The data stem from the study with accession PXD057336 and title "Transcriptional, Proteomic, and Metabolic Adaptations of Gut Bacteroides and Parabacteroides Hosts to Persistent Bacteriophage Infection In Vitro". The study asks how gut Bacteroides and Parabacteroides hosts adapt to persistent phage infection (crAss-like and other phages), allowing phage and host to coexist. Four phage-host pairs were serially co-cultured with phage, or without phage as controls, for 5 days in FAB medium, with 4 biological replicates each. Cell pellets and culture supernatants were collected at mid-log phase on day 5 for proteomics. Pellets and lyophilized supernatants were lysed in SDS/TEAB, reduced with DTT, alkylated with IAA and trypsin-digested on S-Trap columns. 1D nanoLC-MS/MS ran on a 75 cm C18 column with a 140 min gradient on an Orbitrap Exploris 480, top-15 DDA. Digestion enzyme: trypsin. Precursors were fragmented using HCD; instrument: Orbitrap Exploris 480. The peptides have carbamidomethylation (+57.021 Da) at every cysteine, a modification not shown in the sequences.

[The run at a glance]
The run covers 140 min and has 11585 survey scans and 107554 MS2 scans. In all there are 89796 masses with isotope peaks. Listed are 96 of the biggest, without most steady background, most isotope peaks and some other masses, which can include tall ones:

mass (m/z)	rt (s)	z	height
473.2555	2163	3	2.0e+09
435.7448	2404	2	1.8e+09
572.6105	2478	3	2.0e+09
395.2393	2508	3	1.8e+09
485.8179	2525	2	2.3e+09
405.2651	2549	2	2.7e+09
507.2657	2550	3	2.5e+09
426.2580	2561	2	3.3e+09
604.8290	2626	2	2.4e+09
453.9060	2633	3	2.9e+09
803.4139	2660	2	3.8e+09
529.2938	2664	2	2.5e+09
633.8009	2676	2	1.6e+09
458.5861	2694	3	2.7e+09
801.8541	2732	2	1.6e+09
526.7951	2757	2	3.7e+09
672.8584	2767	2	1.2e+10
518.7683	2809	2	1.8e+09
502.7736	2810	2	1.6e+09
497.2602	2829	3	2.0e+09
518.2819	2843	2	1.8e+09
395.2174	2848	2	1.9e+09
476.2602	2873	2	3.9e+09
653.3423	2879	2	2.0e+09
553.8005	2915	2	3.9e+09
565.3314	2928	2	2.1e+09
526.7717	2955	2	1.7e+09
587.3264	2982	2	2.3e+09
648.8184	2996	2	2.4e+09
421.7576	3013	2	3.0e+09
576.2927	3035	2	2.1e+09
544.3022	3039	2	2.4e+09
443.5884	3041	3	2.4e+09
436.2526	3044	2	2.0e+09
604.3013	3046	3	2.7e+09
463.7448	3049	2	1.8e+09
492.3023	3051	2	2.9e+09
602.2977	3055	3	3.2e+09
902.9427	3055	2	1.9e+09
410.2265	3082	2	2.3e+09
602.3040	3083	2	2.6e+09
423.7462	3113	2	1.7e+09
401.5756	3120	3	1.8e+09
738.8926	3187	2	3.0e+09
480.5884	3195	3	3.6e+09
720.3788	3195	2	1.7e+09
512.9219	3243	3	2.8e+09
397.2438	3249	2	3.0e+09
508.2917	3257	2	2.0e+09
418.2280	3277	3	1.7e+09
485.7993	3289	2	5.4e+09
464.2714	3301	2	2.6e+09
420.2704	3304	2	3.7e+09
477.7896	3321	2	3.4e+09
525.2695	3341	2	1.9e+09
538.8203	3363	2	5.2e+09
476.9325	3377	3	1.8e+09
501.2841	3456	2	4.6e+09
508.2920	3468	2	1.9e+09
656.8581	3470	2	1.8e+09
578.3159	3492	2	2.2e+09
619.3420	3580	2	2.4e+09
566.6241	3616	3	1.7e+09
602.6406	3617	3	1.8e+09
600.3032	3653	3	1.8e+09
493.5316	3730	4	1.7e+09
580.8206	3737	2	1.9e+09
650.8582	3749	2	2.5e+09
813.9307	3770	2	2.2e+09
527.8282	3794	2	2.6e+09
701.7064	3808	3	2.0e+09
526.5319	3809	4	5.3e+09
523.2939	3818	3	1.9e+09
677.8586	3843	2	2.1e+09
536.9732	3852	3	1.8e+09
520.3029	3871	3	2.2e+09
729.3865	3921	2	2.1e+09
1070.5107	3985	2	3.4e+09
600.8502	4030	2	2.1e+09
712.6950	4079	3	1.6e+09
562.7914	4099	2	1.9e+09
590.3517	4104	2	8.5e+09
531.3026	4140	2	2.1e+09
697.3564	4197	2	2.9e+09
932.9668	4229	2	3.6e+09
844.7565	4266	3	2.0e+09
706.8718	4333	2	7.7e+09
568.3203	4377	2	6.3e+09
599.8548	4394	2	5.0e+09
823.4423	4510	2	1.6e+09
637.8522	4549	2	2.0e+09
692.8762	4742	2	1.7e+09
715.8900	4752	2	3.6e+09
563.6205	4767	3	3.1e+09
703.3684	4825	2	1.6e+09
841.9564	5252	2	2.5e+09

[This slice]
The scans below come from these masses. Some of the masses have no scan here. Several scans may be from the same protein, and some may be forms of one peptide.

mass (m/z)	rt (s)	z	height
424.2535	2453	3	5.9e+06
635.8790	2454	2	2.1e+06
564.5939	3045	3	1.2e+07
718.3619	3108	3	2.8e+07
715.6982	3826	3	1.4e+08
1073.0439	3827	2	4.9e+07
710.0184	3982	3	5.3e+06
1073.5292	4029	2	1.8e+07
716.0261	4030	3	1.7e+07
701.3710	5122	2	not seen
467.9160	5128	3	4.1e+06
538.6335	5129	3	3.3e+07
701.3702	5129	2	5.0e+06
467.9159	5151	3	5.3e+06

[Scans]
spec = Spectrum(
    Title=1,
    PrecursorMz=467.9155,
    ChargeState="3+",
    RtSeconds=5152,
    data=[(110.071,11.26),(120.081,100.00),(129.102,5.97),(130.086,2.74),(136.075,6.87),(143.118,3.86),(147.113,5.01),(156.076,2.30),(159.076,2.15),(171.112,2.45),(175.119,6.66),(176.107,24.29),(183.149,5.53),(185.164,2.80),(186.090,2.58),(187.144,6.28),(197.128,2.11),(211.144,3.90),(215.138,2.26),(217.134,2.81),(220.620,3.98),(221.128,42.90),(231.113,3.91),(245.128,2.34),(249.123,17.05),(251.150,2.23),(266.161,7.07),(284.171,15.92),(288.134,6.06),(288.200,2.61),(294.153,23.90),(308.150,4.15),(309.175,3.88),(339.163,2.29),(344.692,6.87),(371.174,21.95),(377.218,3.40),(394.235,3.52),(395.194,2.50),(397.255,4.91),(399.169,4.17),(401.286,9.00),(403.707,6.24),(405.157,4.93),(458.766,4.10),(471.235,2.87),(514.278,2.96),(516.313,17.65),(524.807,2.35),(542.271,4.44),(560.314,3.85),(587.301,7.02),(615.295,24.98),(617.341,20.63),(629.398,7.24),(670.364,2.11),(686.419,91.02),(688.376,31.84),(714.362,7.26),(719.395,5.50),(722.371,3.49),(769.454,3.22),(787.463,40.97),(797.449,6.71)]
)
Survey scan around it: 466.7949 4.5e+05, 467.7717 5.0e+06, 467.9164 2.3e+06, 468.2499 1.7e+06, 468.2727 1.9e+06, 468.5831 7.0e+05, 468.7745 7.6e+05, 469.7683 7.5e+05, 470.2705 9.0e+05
Assignments: y1+ +K = 147.113, y2+ +H = 284.171, y3+ +I = 397.255, y4+ +Y = 560.314, y5+ +G = 617.341, y5++ = 309.175, y6+ +A = 688.376, y6++ = 344.692, b2+ +PL = 211.144, b3+ +C = 371.174, b5+ +PF = 615.295, b6+ +V = 714.362, y1-H2O+ = 129.102, y1-NH3+ = 130.086, y2-H2O+ = 266.161, a2+ = 183.149, a5+ = 587.301, int. CPF = 405.157, int. GYIH = 471.235, H immonium = 110.071, F immonium = 120.081, Y immonium = 136.075
Assignment: PLCPFVAGYIHK
Conf.: 99%
Close rivals: n/a
From: N-acetyltransferase (DWX27_18675, A0A3E4KU78, Bacteroides intestinalis)

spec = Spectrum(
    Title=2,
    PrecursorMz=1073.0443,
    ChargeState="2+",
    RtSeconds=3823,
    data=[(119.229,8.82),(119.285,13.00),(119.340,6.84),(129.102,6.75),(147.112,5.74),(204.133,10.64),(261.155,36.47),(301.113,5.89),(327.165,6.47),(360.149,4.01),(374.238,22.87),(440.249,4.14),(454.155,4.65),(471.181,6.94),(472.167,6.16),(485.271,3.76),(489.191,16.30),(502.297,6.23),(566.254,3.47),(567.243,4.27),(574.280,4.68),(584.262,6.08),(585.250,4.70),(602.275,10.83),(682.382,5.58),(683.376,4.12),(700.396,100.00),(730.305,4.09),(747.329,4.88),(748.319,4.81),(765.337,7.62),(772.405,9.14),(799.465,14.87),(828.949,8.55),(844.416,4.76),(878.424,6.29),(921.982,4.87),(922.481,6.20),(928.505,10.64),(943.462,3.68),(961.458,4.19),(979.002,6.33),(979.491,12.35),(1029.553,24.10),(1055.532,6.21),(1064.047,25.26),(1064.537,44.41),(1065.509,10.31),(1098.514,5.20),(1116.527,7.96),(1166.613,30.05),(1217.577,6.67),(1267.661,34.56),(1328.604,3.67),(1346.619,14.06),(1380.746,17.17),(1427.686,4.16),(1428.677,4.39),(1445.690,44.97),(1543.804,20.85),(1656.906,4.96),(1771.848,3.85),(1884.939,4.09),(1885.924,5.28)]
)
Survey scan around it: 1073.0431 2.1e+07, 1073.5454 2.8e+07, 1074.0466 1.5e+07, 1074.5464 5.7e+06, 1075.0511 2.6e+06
Assignments: y1+ +K = 147.112, y2+ +G = 204.133, y3+ +G = 261.155, y4+ +L = 374.238, y5+ +Q = 502.297, y7+ +PT = 700.396, y8+ +V = 799.465, y9+ +E = 928.505, y10+ +T = 1029.553, y11+ +H = 1166.613, y12+ +T = 1267.661, y13+ +L = 1380.746, y14+ +Y = 1543.804, y14++ = 772.405, y15+ +I = 1656.906, y15++ = 828.949, y17++ +GE = 921.982, y18++ +N = 979.002, b4+ = 360.149, b5+ +E = 489.191, b6+ +I = 602.275, b7+ +Y = 765.337, b8+ +L = 878.424, b10+ +TH = 1116.527, b11+ +T = 1217.577, b12+ +E = 1346.619, b13+ +V = 1445.690, b16+ +PTQ = 1771.848, b17+ +L = 1884.939, y1-H2O+ = 129.102, y5-NH3+ = 485.271, y7-H2O+ = 682.382, y7-NH3+ = 683.376, b5-H2O+ = 471.181, b5-NH3+ = 472.167, b6-H2O+ = 584.262, b6-NH3+ = 585.250, b7-H2O+ = 747.329, b7-NH3+ = 748.319, b9-H2O+ = 961.458, b10-H2O+ = 1098.514, b12-H2O+ = 1328.604, b13-H2O+ = 1427.686, a6+ = 574.280, precursor-H2O++ = 1064.047, precursor-NH3++ = 1064.537, int. NGE = 301.113, int. PTQ = 327.165, int. PTQL = 440.249, y17++ isotope = 922.481
Assignment: STNGEIYLTHTEVPTQLGGK
Conf.: 99%
Close rivals: n/a
From: N-acetyltransferase (DWX27_18675, A0A3E4KU78, Bacteroides intestinalis)

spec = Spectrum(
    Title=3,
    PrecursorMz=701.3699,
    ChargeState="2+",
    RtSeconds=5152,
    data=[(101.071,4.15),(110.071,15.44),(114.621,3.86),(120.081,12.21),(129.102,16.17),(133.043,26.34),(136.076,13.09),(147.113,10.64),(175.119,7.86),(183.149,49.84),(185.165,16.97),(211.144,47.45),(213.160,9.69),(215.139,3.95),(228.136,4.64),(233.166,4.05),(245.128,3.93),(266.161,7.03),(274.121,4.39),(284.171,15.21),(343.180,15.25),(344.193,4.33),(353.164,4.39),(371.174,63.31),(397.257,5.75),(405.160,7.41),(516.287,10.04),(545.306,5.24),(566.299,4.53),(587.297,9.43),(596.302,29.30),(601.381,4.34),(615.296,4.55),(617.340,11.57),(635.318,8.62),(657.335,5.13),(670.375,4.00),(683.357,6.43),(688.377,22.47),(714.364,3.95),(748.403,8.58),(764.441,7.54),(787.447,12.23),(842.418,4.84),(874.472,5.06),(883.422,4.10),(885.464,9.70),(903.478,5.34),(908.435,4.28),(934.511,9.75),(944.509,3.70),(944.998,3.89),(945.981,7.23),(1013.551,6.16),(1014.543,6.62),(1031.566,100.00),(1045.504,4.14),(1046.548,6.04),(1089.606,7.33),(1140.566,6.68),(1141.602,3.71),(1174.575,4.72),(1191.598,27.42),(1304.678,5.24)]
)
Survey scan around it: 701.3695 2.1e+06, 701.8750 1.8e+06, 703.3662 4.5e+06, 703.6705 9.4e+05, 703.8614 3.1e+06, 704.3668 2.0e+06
Same neutral mass as scan 1, at another charge and at about the same time. The peaks in common include that scan's b3+, b5+, b6+, y1+, y2+, y3+, y5+ and y6+.
Assignments: y1+ +K = 147.113, y2+ +H = 284.171, y3+ +I = 397.257, y5+ +GY = 617.340, y6+ +A = 688.377, y7+ +V = 787.447, y8+ +F = 934.511, y9+ +P = 1031.566, y9++ = 516.287, y10+ +C = 1191.598, y10++ = 596.302, y11+ +L = 1304.678, b2+ +PL = 211.144, b3+ +C = 371.174, b5+ +PF = 615.296, b6+ +V = 714.364, b8+ +AG = 842.418, y1-H2O+ = 129.102, y2-H2O+ = 266.161, y9-NH3+ = 1014.543, y10-NH3+ = 1174.575, b3-H2O+ = 353.164, a2+ = 183.149, a3+ = 343.180, a5+ = 587.297, int. VAG = 228.136, int. PF = 245.128, int. LC = 274.121, int. CPF = 405.160, int. PFVAGY = 635.318, H immonium = 110.071, F immonium = 120.081, C(cam) immonium = 133.043, Y immonium = 136.076
Assignment: PLCPFVAGYIHK
Conf.: 99%
Close rivals: n/a
From: N-acetyltransferase (DWX27_18675, A0A3E4KU78, Bacteroides intestinalis)

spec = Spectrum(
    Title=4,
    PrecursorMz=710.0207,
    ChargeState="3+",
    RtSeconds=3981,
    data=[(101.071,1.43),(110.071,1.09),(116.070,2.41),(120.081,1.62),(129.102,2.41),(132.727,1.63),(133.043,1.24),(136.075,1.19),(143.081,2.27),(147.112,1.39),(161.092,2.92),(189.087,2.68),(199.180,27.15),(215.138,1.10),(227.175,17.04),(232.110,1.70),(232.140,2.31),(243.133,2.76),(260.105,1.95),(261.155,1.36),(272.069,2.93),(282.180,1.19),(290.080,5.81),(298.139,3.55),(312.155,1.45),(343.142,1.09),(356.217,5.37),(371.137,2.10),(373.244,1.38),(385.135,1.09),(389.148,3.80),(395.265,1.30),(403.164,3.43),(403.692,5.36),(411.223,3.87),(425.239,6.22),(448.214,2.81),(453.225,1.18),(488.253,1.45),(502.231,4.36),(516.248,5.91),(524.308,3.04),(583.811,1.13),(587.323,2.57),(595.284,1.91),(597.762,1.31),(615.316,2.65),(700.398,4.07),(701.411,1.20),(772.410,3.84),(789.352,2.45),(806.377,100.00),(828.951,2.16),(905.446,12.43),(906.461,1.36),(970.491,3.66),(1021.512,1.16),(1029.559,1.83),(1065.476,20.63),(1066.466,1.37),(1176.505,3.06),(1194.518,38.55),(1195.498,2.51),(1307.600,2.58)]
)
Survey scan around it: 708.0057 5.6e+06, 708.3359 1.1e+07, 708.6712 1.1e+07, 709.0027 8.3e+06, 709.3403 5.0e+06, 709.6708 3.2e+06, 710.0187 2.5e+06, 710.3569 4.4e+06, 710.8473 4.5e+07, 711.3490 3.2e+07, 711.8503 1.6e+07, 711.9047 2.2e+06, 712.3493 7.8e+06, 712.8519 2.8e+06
Assignments: y1+ +K = 147.112, y3+ +GG = 261.155, y7+ = 700.398, y10+ +TEV = 1029.559, y11++ +H = 583.811, y14++ +YLT = 772.410, y15++ +I = 828.951, y18++ +N[Ammonia-loss]GE = 970.491, b2+ +ST = 189.087, y1-H2O+ = 129.102, a2+ = 161.092, Q immonium = 101.071, H immonium = 110.071, Y immonium = 136.075
Assignment: STN[Ammonia-loss]GEIYLTHTEVPTQLGGK
Conf.: 40%
Close rivals: another sequence or form 60%
From: N-acetyltransferase (DWX27_18675, A0A3E4KU78, Bacteroides intestinalis), if the peptide is right

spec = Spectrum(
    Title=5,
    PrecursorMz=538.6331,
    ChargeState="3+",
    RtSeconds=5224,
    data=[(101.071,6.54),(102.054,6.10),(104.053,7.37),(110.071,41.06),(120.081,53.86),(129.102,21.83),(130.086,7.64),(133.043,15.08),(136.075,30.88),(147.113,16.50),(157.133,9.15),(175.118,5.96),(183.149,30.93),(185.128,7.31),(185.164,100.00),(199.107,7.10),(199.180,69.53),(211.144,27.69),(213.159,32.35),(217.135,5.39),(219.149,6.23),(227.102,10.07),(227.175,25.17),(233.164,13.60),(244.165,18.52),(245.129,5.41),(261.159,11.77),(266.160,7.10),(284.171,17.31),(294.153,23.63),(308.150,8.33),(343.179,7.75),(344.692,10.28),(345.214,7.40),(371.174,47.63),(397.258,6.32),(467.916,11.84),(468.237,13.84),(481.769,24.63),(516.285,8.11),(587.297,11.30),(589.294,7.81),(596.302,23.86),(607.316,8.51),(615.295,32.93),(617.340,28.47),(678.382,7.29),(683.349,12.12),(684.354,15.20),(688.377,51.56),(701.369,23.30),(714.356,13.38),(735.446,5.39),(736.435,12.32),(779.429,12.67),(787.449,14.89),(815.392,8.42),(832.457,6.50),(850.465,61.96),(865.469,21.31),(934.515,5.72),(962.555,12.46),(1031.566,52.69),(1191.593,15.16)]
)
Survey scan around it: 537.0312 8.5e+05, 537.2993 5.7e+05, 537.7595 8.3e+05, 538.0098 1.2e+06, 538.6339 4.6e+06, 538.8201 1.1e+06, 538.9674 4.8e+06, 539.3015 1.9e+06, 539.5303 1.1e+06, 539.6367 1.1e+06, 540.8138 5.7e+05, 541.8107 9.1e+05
Against scan 3, this peptide measures about 212.15 Da heavier. The two peak together, so the shorter may have broken off the longer in the ion source. Shared peaks include scan 3's y5+, y6+, y7+, y8+, y9+, y9++, y10+ and y10++.
Assignments: y1+ +K = 147.113, y2+ +H = 284.171, y3+ +I = 397.258, y5+ +GY = 617.340, y6+ +A = 688.377, y6++ = 344.692, y7+ +V = 787.449, y8+ +F = 934.515, y9+ +P = 1031.566, y9++ = 516.285, y10+ +C = 1191.593, y10++ = 596.302, y12++ +PL = 701.369, y12+++ = 467.916, b2+ +LV = 213.159, y1-H2O+ = 129.102, y1-NH3+ = 130.086, y2-H2O+ = 266.160, a2+ = 185.164, int. PL-CO = 183.149, int. PL = 211.144, int. PF-CO = 217.135, int. PF = 245.129, int. PLC = 371.174, int. PLCPF = 615.295, H immonium = 110.071, F immonium = 120.081, C(cam) immonium = 133.043, Y immonium = 136.075
Assignment: LVPLCPFVAGYIHK
Conf.: 99%
Close rivals: n/a
From: N-acetyltransferase (DWX27_18675, A0A3E4KU78, Bacteroides intestinalis)

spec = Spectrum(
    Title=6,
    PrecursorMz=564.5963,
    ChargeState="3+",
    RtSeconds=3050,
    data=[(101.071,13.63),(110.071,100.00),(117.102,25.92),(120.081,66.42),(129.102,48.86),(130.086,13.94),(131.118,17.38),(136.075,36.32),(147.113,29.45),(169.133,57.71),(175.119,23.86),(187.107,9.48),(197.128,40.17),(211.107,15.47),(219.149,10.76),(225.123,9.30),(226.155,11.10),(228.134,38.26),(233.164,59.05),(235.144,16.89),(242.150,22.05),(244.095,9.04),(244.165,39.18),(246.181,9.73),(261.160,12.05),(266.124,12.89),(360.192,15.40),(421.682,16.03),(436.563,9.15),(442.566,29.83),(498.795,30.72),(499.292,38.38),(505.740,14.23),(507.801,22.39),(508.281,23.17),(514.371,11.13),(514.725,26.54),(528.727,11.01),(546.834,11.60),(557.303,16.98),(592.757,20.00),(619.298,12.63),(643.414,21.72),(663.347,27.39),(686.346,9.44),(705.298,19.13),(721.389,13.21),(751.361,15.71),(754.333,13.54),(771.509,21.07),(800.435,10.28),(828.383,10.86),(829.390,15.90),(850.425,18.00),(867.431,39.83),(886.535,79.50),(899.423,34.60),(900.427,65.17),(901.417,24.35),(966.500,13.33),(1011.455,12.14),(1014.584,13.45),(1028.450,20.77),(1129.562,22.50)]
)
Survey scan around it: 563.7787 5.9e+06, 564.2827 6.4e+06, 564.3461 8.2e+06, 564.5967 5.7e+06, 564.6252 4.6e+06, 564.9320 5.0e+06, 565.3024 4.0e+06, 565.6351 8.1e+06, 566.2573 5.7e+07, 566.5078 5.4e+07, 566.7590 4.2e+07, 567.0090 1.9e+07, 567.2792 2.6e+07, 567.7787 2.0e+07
Assignments: y1+ +K = 147.113, y2+ +P = 244.165, y4+ +YT = 508.281, y6+ +DQ = 751.361, y7+ +V = 850.425, b2+ +HQ = 266.124, b5+ +YEF = 705.298, b6++ +H = 421.682, b8++ +VD = 528.727, b9++ +Q = 592.757, y1-H2O+ = 129.102, y1-NH3+ = 130.086, y2-H2O+ = 226.155, Q immonium = 101.071, H immonium = 110.071, F immonium = 120.081, Y immonium = 136.075
Assignment: HQYEFHVDQYTPK
Conf.: 99%
Close rivals: n/a
From: N-acetyltransferase (DWX27_18675, A0A3E4KU78, Bacteroides intestinalis)

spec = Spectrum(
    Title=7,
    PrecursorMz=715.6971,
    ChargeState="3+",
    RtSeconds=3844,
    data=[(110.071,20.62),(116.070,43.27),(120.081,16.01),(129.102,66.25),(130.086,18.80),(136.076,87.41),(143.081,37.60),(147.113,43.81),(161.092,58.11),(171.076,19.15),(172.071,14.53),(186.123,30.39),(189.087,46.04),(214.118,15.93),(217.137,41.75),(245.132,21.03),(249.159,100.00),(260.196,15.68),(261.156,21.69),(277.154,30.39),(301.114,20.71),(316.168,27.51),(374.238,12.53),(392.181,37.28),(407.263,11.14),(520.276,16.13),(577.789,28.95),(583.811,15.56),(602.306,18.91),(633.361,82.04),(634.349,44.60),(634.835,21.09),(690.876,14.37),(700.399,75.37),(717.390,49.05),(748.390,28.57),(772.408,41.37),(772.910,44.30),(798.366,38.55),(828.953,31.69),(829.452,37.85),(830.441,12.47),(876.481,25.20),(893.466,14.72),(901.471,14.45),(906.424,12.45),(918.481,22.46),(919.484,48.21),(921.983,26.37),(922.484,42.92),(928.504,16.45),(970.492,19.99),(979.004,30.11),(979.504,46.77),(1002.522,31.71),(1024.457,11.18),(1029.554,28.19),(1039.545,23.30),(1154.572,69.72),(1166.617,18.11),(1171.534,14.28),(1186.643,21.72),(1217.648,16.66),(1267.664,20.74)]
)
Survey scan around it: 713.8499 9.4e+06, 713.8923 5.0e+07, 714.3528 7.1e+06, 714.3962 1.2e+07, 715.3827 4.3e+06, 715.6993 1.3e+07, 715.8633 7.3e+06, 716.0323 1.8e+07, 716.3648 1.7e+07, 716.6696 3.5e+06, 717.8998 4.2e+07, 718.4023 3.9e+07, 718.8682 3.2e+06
The same neutral mass as scan 2, at another charge and at about the same time. The peaks in common include scan 2's y9+, y10+, y11+, y12+, y14++, y15++, y17++ and y18++.
Assignments: y1+ +K = 147.113, y3+ +GG = 261.156, y4+ +L = 374.238, y7+ +PTQ = 700.399, y9+ +EV = 928.504, y10+ +T = 1029.554, y11+ +H = 1166.617, y11++ = 583.811, y12+ +T = 1267.664, y13++ +L = 690.876, y14++ +Y = 772.408, y15++ +I = 828.953, y16++ +E = 893.466, y17++ +G = 921.983, y18++ +N = 979.004, b2+ +ST = 189.087, y1-H2O+ = 129.102, y1-NH3+ = 130.086, y2-H2O+ = 186.123, y18-NH3++ = 970.492, b2-H2O+ = 171.076, a2+ = 161.092, int. NGE = 301.114, H immonium = 110.071, Y immonium = 136.076, y14++ isotope = 772.910, y15++ isotope = 829.452, y17++ isotope = 922.484, y18++ isotope = 979.504
Assignment: STNGEIYLTHTEVPTQLGGK
Conf.: 99%
Close rivals: n/a
From: N-acetyltransferase (DWX27_18675, A0A3E4KU78, Bacteroides intestinalis)
Another precursor seems to contribute: YIDYKDPEFLK, 2+, precursor 715.86. Ions: y2+ = 260.196, b2+ = 277.154, b3+ = 392.181, y3+ = 407.263, y5+ = 633.361, y6+ = 748.390, b6+ = 798.366, y7+ = 876.481, b8+ = 1024.457, y8+ = 1039.545, y9+ = 1154.572, b9+ = 1171.534

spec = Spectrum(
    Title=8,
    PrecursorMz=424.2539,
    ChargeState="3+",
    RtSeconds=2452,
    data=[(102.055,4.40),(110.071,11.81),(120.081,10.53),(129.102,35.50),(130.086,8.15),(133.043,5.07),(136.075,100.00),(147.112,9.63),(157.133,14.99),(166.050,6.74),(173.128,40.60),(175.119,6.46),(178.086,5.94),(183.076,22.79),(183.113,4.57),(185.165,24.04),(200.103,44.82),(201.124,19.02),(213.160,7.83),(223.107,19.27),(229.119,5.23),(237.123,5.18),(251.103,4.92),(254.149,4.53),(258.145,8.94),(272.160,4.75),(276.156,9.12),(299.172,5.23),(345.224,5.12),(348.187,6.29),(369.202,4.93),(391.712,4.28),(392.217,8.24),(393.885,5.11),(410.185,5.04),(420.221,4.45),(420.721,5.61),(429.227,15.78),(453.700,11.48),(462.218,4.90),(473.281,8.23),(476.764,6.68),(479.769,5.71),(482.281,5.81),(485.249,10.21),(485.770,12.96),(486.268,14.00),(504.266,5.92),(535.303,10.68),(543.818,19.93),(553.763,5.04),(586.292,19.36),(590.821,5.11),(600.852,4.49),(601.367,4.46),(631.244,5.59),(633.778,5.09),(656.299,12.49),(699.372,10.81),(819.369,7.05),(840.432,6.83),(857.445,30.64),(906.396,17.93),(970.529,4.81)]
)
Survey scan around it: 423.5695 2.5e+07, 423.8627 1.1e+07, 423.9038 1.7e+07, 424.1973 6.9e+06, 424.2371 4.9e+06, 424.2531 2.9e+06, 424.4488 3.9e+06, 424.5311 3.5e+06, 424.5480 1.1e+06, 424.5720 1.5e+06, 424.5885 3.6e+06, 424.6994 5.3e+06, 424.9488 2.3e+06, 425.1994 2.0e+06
Assignments: y1+ +R = 175.119, y3+ +GL = 345.224, y4+ +Q = 473.281, y8++ = 479.769, y9++ +K = 543.818, y9-NH3++ = 535.303, a2+ = 157.133, E immonium = 102.055
Assignment: ALKDIEKQGLR
Conf.: 90%
Close rivals: n/a
From: N-acetyltransferase (DWX27_18675, A0A3E4KU78, Bacteroides intestinalis)
Another precursor seems to contribute: AQVLGTITHNSK, 3+, precursor 423.57. Ions: y1+ = 147.112, b2+ = 200.103, b3+ = 299.172, y3+ = 348.187, y4+ = 485.249, y5+ = 586.292, y6+ = 699.372, y8+ = 857.445, y9+ = 970.529

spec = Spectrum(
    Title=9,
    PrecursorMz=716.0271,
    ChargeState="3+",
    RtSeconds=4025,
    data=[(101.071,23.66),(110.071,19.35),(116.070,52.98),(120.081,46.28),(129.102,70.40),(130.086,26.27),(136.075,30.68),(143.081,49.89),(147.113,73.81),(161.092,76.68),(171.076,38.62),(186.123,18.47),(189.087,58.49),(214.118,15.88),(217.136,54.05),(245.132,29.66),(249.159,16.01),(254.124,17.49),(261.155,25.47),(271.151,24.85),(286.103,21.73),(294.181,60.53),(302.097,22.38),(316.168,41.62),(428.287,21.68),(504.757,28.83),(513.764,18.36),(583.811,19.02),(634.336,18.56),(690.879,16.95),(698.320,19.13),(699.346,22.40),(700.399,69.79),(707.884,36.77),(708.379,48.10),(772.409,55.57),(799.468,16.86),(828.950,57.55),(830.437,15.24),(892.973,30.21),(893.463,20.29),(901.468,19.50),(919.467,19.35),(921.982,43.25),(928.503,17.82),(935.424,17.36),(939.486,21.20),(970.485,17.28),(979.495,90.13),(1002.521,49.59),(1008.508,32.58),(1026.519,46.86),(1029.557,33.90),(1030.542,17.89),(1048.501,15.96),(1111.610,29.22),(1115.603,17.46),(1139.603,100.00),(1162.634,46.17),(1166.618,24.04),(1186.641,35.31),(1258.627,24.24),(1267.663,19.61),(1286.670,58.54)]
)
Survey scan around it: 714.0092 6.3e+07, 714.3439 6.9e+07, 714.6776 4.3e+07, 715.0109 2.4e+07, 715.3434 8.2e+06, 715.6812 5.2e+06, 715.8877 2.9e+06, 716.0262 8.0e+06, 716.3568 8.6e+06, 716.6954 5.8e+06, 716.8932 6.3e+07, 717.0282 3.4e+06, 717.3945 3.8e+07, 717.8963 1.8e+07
Compared with scan 2, the neutral mass is about 0.99 Da heavier. Shared peaks include scan 2's y8+, y9+, y10+, y11+, y12+, y14++, y15++ and y17++. Shifted by that mass, divided by the ion's charge: scan 2's y18++ to 979.495.
Assignments: y1+ +K = 147.113, y3+ +GG = 261.155, y7+ = 700.399, y8+ +V = 799.468, y9+ +E = 928.503, y10+ +T = 1029.557, y11+ +H = 1166.618, y11++ = 583.811, y12+ +T = 1267.663, y12++ = 634.336, y13++ +L = 690.879, y14++ +Y = 772.409, y15++ +I = 828.950, y16++ +E = 893.463, y17++ +G = 921.982, y18++ +N[Deamidated] = 979.495, b2+ +ST = 189.087, y1-H2O+ = 129.102, y1-NH3+ = 130.086, y2-H2O+ = 186.123, y18-H2O++ = 970.485, b2-H2O+ = 171.076, b3-H2O+ = 286.103, a2+ = 161.092, int. N[Deamidated]GE = 302.097, Q immonium = 101.071, H immonium = 110.071, Y immonium = 136.075
Assignment: STN[Deamidated]GEIYLTHTEVPTQLGGK
Conf.: 99%
Close rivals: n/a
From: N-acetyltransferase (DWX27_18675, A0A3E4KU78, Bacteroides intestinalis)

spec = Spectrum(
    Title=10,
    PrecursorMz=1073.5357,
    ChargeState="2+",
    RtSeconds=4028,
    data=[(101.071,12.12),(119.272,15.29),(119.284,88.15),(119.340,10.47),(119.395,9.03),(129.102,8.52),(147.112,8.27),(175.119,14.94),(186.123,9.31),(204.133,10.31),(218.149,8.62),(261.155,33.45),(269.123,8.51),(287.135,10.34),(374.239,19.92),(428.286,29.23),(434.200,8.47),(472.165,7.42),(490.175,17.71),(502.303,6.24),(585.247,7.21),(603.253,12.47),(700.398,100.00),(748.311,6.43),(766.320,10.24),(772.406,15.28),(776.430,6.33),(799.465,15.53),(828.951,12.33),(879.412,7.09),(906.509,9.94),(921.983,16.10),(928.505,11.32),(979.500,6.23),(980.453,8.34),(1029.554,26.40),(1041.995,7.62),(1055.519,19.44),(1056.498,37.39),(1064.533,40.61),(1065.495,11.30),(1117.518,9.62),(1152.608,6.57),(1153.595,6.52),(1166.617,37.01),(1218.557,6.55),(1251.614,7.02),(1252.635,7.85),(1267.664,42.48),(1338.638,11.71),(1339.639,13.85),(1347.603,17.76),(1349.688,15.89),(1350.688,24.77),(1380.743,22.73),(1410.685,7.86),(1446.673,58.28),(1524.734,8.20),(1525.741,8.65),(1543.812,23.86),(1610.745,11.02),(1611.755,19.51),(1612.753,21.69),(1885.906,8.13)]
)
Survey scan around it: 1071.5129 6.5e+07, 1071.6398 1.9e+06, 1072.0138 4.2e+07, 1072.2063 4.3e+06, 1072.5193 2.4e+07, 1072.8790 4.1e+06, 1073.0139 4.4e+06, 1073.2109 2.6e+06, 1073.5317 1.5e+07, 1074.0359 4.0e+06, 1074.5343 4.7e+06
Same neutral mass as scan 9, at another charge and at about the same time. Recurring here: that scan's y9+, y10+, y11+, y12+, y14++, y15++, y17++ and y18++.
Assignments: y1+ +K = 147.112, y2+ +G = 204.133, y3+ +G = 261.155, y4+ +L = 374.239, y5+ +Q = 502.303, y7+ +PT = 700.398, y8+ +V = 799.465, y9+ +E = 928.505, y10+ +T = 1029.554, y11+ +H = 1166.617, y12+ +T = 1267.664, y13+ +L = 1380.743, y14+ +Y = 1543.812, y14++ = 772.406, y15++ +I = 828.951, y17++ +GE = 921.983, y18++ +N[Deamidated] = 979.500, b5+ = 490.175, b6+ +I = 603.253, b7+ +Y = 766.320, b8+ +L = 879.412, b9+ +T = 980.453, b10+ +H = 1117.518, b11+ +T = 1218.557, b12+ +E = 1347.603, b13+ +V = 1446.673, b17+ = 1885.906, y1-H2O+ = 129.102, y2-H2O+ = 186.123, b5-H2O+ = 472.165, b6-H2O+ = 585.247, b7-H2O+ = 748.311, precursor-H2O++ = 1064.533, Q immonium = 101.071
Assignment: STN[Deamidated]GEIYLTHTEVPTQLGGK
Conf.: 98%
Close rivals: n/a
From: N-acetyltransferase (DWX27_18675, A0A3E4KU78, Bacteroides intestinalis)

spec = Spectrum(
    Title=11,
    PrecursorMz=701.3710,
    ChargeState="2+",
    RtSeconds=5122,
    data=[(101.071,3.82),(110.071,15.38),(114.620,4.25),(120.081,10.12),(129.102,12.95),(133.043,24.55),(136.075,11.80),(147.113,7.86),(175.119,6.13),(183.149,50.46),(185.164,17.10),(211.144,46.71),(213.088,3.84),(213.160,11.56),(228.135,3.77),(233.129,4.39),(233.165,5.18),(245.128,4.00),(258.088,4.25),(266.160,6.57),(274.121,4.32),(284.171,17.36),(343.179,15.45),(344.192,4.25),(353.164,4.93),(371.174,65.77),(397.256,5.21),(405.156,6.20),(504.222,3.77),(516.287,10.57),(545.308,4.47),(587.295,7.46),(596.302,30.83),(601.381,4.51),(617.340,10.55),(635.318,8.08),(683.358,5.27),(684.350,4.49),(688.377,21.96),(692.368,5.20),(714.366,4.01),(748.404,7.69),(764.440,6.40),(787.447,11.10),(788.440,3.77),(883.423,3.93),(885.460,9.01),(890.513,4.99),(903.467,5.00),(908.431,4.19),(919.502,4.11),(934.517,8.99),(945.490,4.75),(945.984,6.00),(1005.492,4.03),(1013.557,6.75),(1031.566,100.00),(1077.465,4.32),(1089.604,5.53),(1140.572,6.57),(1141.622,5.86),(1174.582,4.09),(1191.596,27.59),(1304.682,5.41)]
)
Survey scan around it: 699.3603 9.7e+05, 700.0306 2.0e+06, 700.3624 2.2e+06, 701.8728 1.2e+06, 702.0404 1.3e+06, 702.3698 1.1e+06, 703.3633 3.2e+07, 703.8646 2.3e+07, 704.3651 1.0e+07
Same precursor as scan 3 and at about the same time. The peaks in common include scan 3's y6+, y7+, y8+, y9+, y9++, y10+, y10++ and y11+.
Assignments: y1+ +K = 147.113, y2+ +H = 284.171, y3+ +I = 397.256, y5+ +GY = 617.340, y6+ +A = 688.377, y7+ +V = 787.447, y8+ +F = 934.517, y9+ +P = 1031.566, y9++ = 516.287, y10+ +C = 1191.596, y10++ = 596.302, y11+ +L = 1304.682, b2+ +PL = 211.144, b3+ +C = 371.174, b6+ +PFV = 714.366, b9+ +AGY = 1005.492, y1-H2O+ = 129.102, y2-H2O+ = 266.160, b3-H2O+ = 353.164, a2+ = 183.149, a3+ = 343.179, precursor-H2O++ = 692.368, int. VAG = 228.135, int. PF = 245.128, int. CP = 258.088, int. LC = 274.121, int. CPF = 405.156, int. PFVAGY = 635.318, H immonium = 110.071, F immonium = 120.081, C(cam) immonium = 133.043, Y immonium = 136.075
Assignment: PLCPFVAGYIHK
Conf.: 99%
Close rivals: n/a
From: N-acetyltransferase (DWX27_18675, A0A3E4KU78, Bacteroides intestinalis)

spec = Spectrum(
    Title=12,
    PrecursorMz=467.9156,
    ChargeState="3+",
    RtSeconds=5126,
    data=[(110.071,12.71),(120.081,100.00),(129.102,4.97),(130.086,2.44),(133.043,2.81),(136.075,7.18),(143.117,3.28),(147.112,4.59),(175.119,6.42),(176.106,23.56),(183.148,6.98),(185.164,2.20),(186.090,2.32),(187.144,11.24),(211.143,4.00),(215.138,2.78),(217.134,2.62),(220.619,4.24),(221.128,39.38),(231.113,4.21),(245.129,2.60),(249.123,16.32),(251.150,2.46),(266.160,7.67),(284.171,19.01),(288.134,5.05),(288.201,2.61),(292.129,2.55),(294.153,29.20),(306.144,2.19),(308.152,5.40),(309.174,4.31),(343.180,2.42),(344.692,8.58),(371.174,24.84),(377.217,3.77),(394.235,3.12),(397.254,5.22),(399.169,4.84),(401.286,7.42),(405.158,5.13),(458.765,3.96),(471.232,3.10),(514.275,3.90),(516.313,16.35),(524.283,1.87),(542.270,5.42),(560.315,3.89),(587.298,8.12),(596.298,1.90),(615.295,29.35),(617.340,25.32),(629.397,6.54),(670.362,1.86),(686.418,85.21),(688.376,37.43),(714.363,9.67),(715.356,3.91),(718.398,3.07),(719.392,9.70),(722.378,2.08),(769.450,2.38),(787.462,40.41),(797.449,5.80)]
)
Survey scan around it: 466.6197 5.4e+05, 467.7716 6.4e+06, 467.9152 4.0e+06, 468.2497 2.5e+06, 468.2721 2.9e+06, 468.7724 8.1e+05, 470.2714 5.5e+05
Same neutral mass as scan 3, at another charge and at about the same time. Recurring here: scan 3's b5+, b6+, y1+, y2+, y3+, y5+, y6+ and y10++.
Assignments: y1+ +K = 147.112, y2+ +H = 284.171, y3+ +I = 397.254, y4+ +Y = 560.315, y5+ +G = 617.340, y5++ = 309.174, y6+ +A = 688.376, y6++ = 344.692, y10++ = 596.298, b2+ +PL = 211.143, b3+ +C = 371.174, b5+ +PF = 615.295, b6+ +V = 714.363, y1-H2O+ = 129.102, y1-NH3+ = 130.086, y2-H2O+ = 266.160, a2+ = 183.148, a3+ = 343.180, a5+ = 587.298, int. PF-CO = 217.134, int. PF = 245.129, int. IH = 251.150, int. AGY = 292.129, int. CPF = 405.158, int. GYIH = 471.232, H immonium = 110.071, F immonium = 120.081, C(cam) immonium = 133.043, Y immonium = 136.075
Assignment: PLCPFVAGYIHK
Conf.: 99%
Close rivals: n/a
From: N-acetyltransferase (DWX27_18675, A0A3E4KU78, Bacteroides intestinalis)

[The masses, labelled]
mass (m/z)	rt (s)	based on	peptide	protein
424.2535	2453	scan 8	ALKDIEKQGLR	N-acetyltransferase (A0A3E4KU78)
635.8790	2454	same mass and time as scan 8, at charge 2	ALKDIEKQGLR	N-acetyltransferase (A0A3E4KU78)
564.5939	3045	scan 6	HQYEFHVDQYTPK	N-acetyltransferase (A0A3E4KU78)
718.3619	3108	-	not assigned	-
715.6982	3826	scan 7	STNGEIYLTHTEVPTQLGGK	N-acetyltransferase (A0A3E4KU78)
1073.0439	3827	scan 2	STNGEIYLTHTEVPTQLGGK	N-acetyltransferase (A0A3E4KU78)
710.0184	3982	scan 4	STN[Ammonia-loss]GEIYLTHTEVPTQLGGK (only a guess)	N-acetyltransferase (A0A3E4KU78), if the peptide is right
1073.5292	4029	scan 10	STN[Deamidated]GEIYLTHTEVPTQLGGK	N-acetyltransferase (A0A3E4KU78)
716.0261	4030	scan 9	STN[Deamidated]GEIYLTHTEVPTQLGGK	N-acetyltransferase (A0A3E4KU78)
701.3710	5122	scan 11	PLCPFVAGYIHK	N-acetyltransferase (A0A3E4KU78)
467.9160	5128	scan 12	PLCPFVAGYIHK	N-acetyltransferase (A0A3E4KU78)
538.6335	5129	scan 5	LVPLCPFVAGYIHK	N-acetyltransferase (A0A3E4KU78)
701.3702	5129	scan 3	PLCPFVAGYIHK	N-acetyltransferase (A0A3E4KU78)
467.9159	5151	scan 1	PLCPFVAGYIHK	N-acetyltransferase (A0A3E4KU78)

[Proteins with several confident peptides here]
- Scans 1, 2, 3, 5, 6, 7, 8, 9, 10, 11 and 12: 5 peptides of N-acetyltransferase (DWX27_18675, A0A3E4KU78, Bacteroides intestinalis). These scans cover residues 14-26, 32-51 and 61-85 of its 100 residues. Scan 4 may belong here too.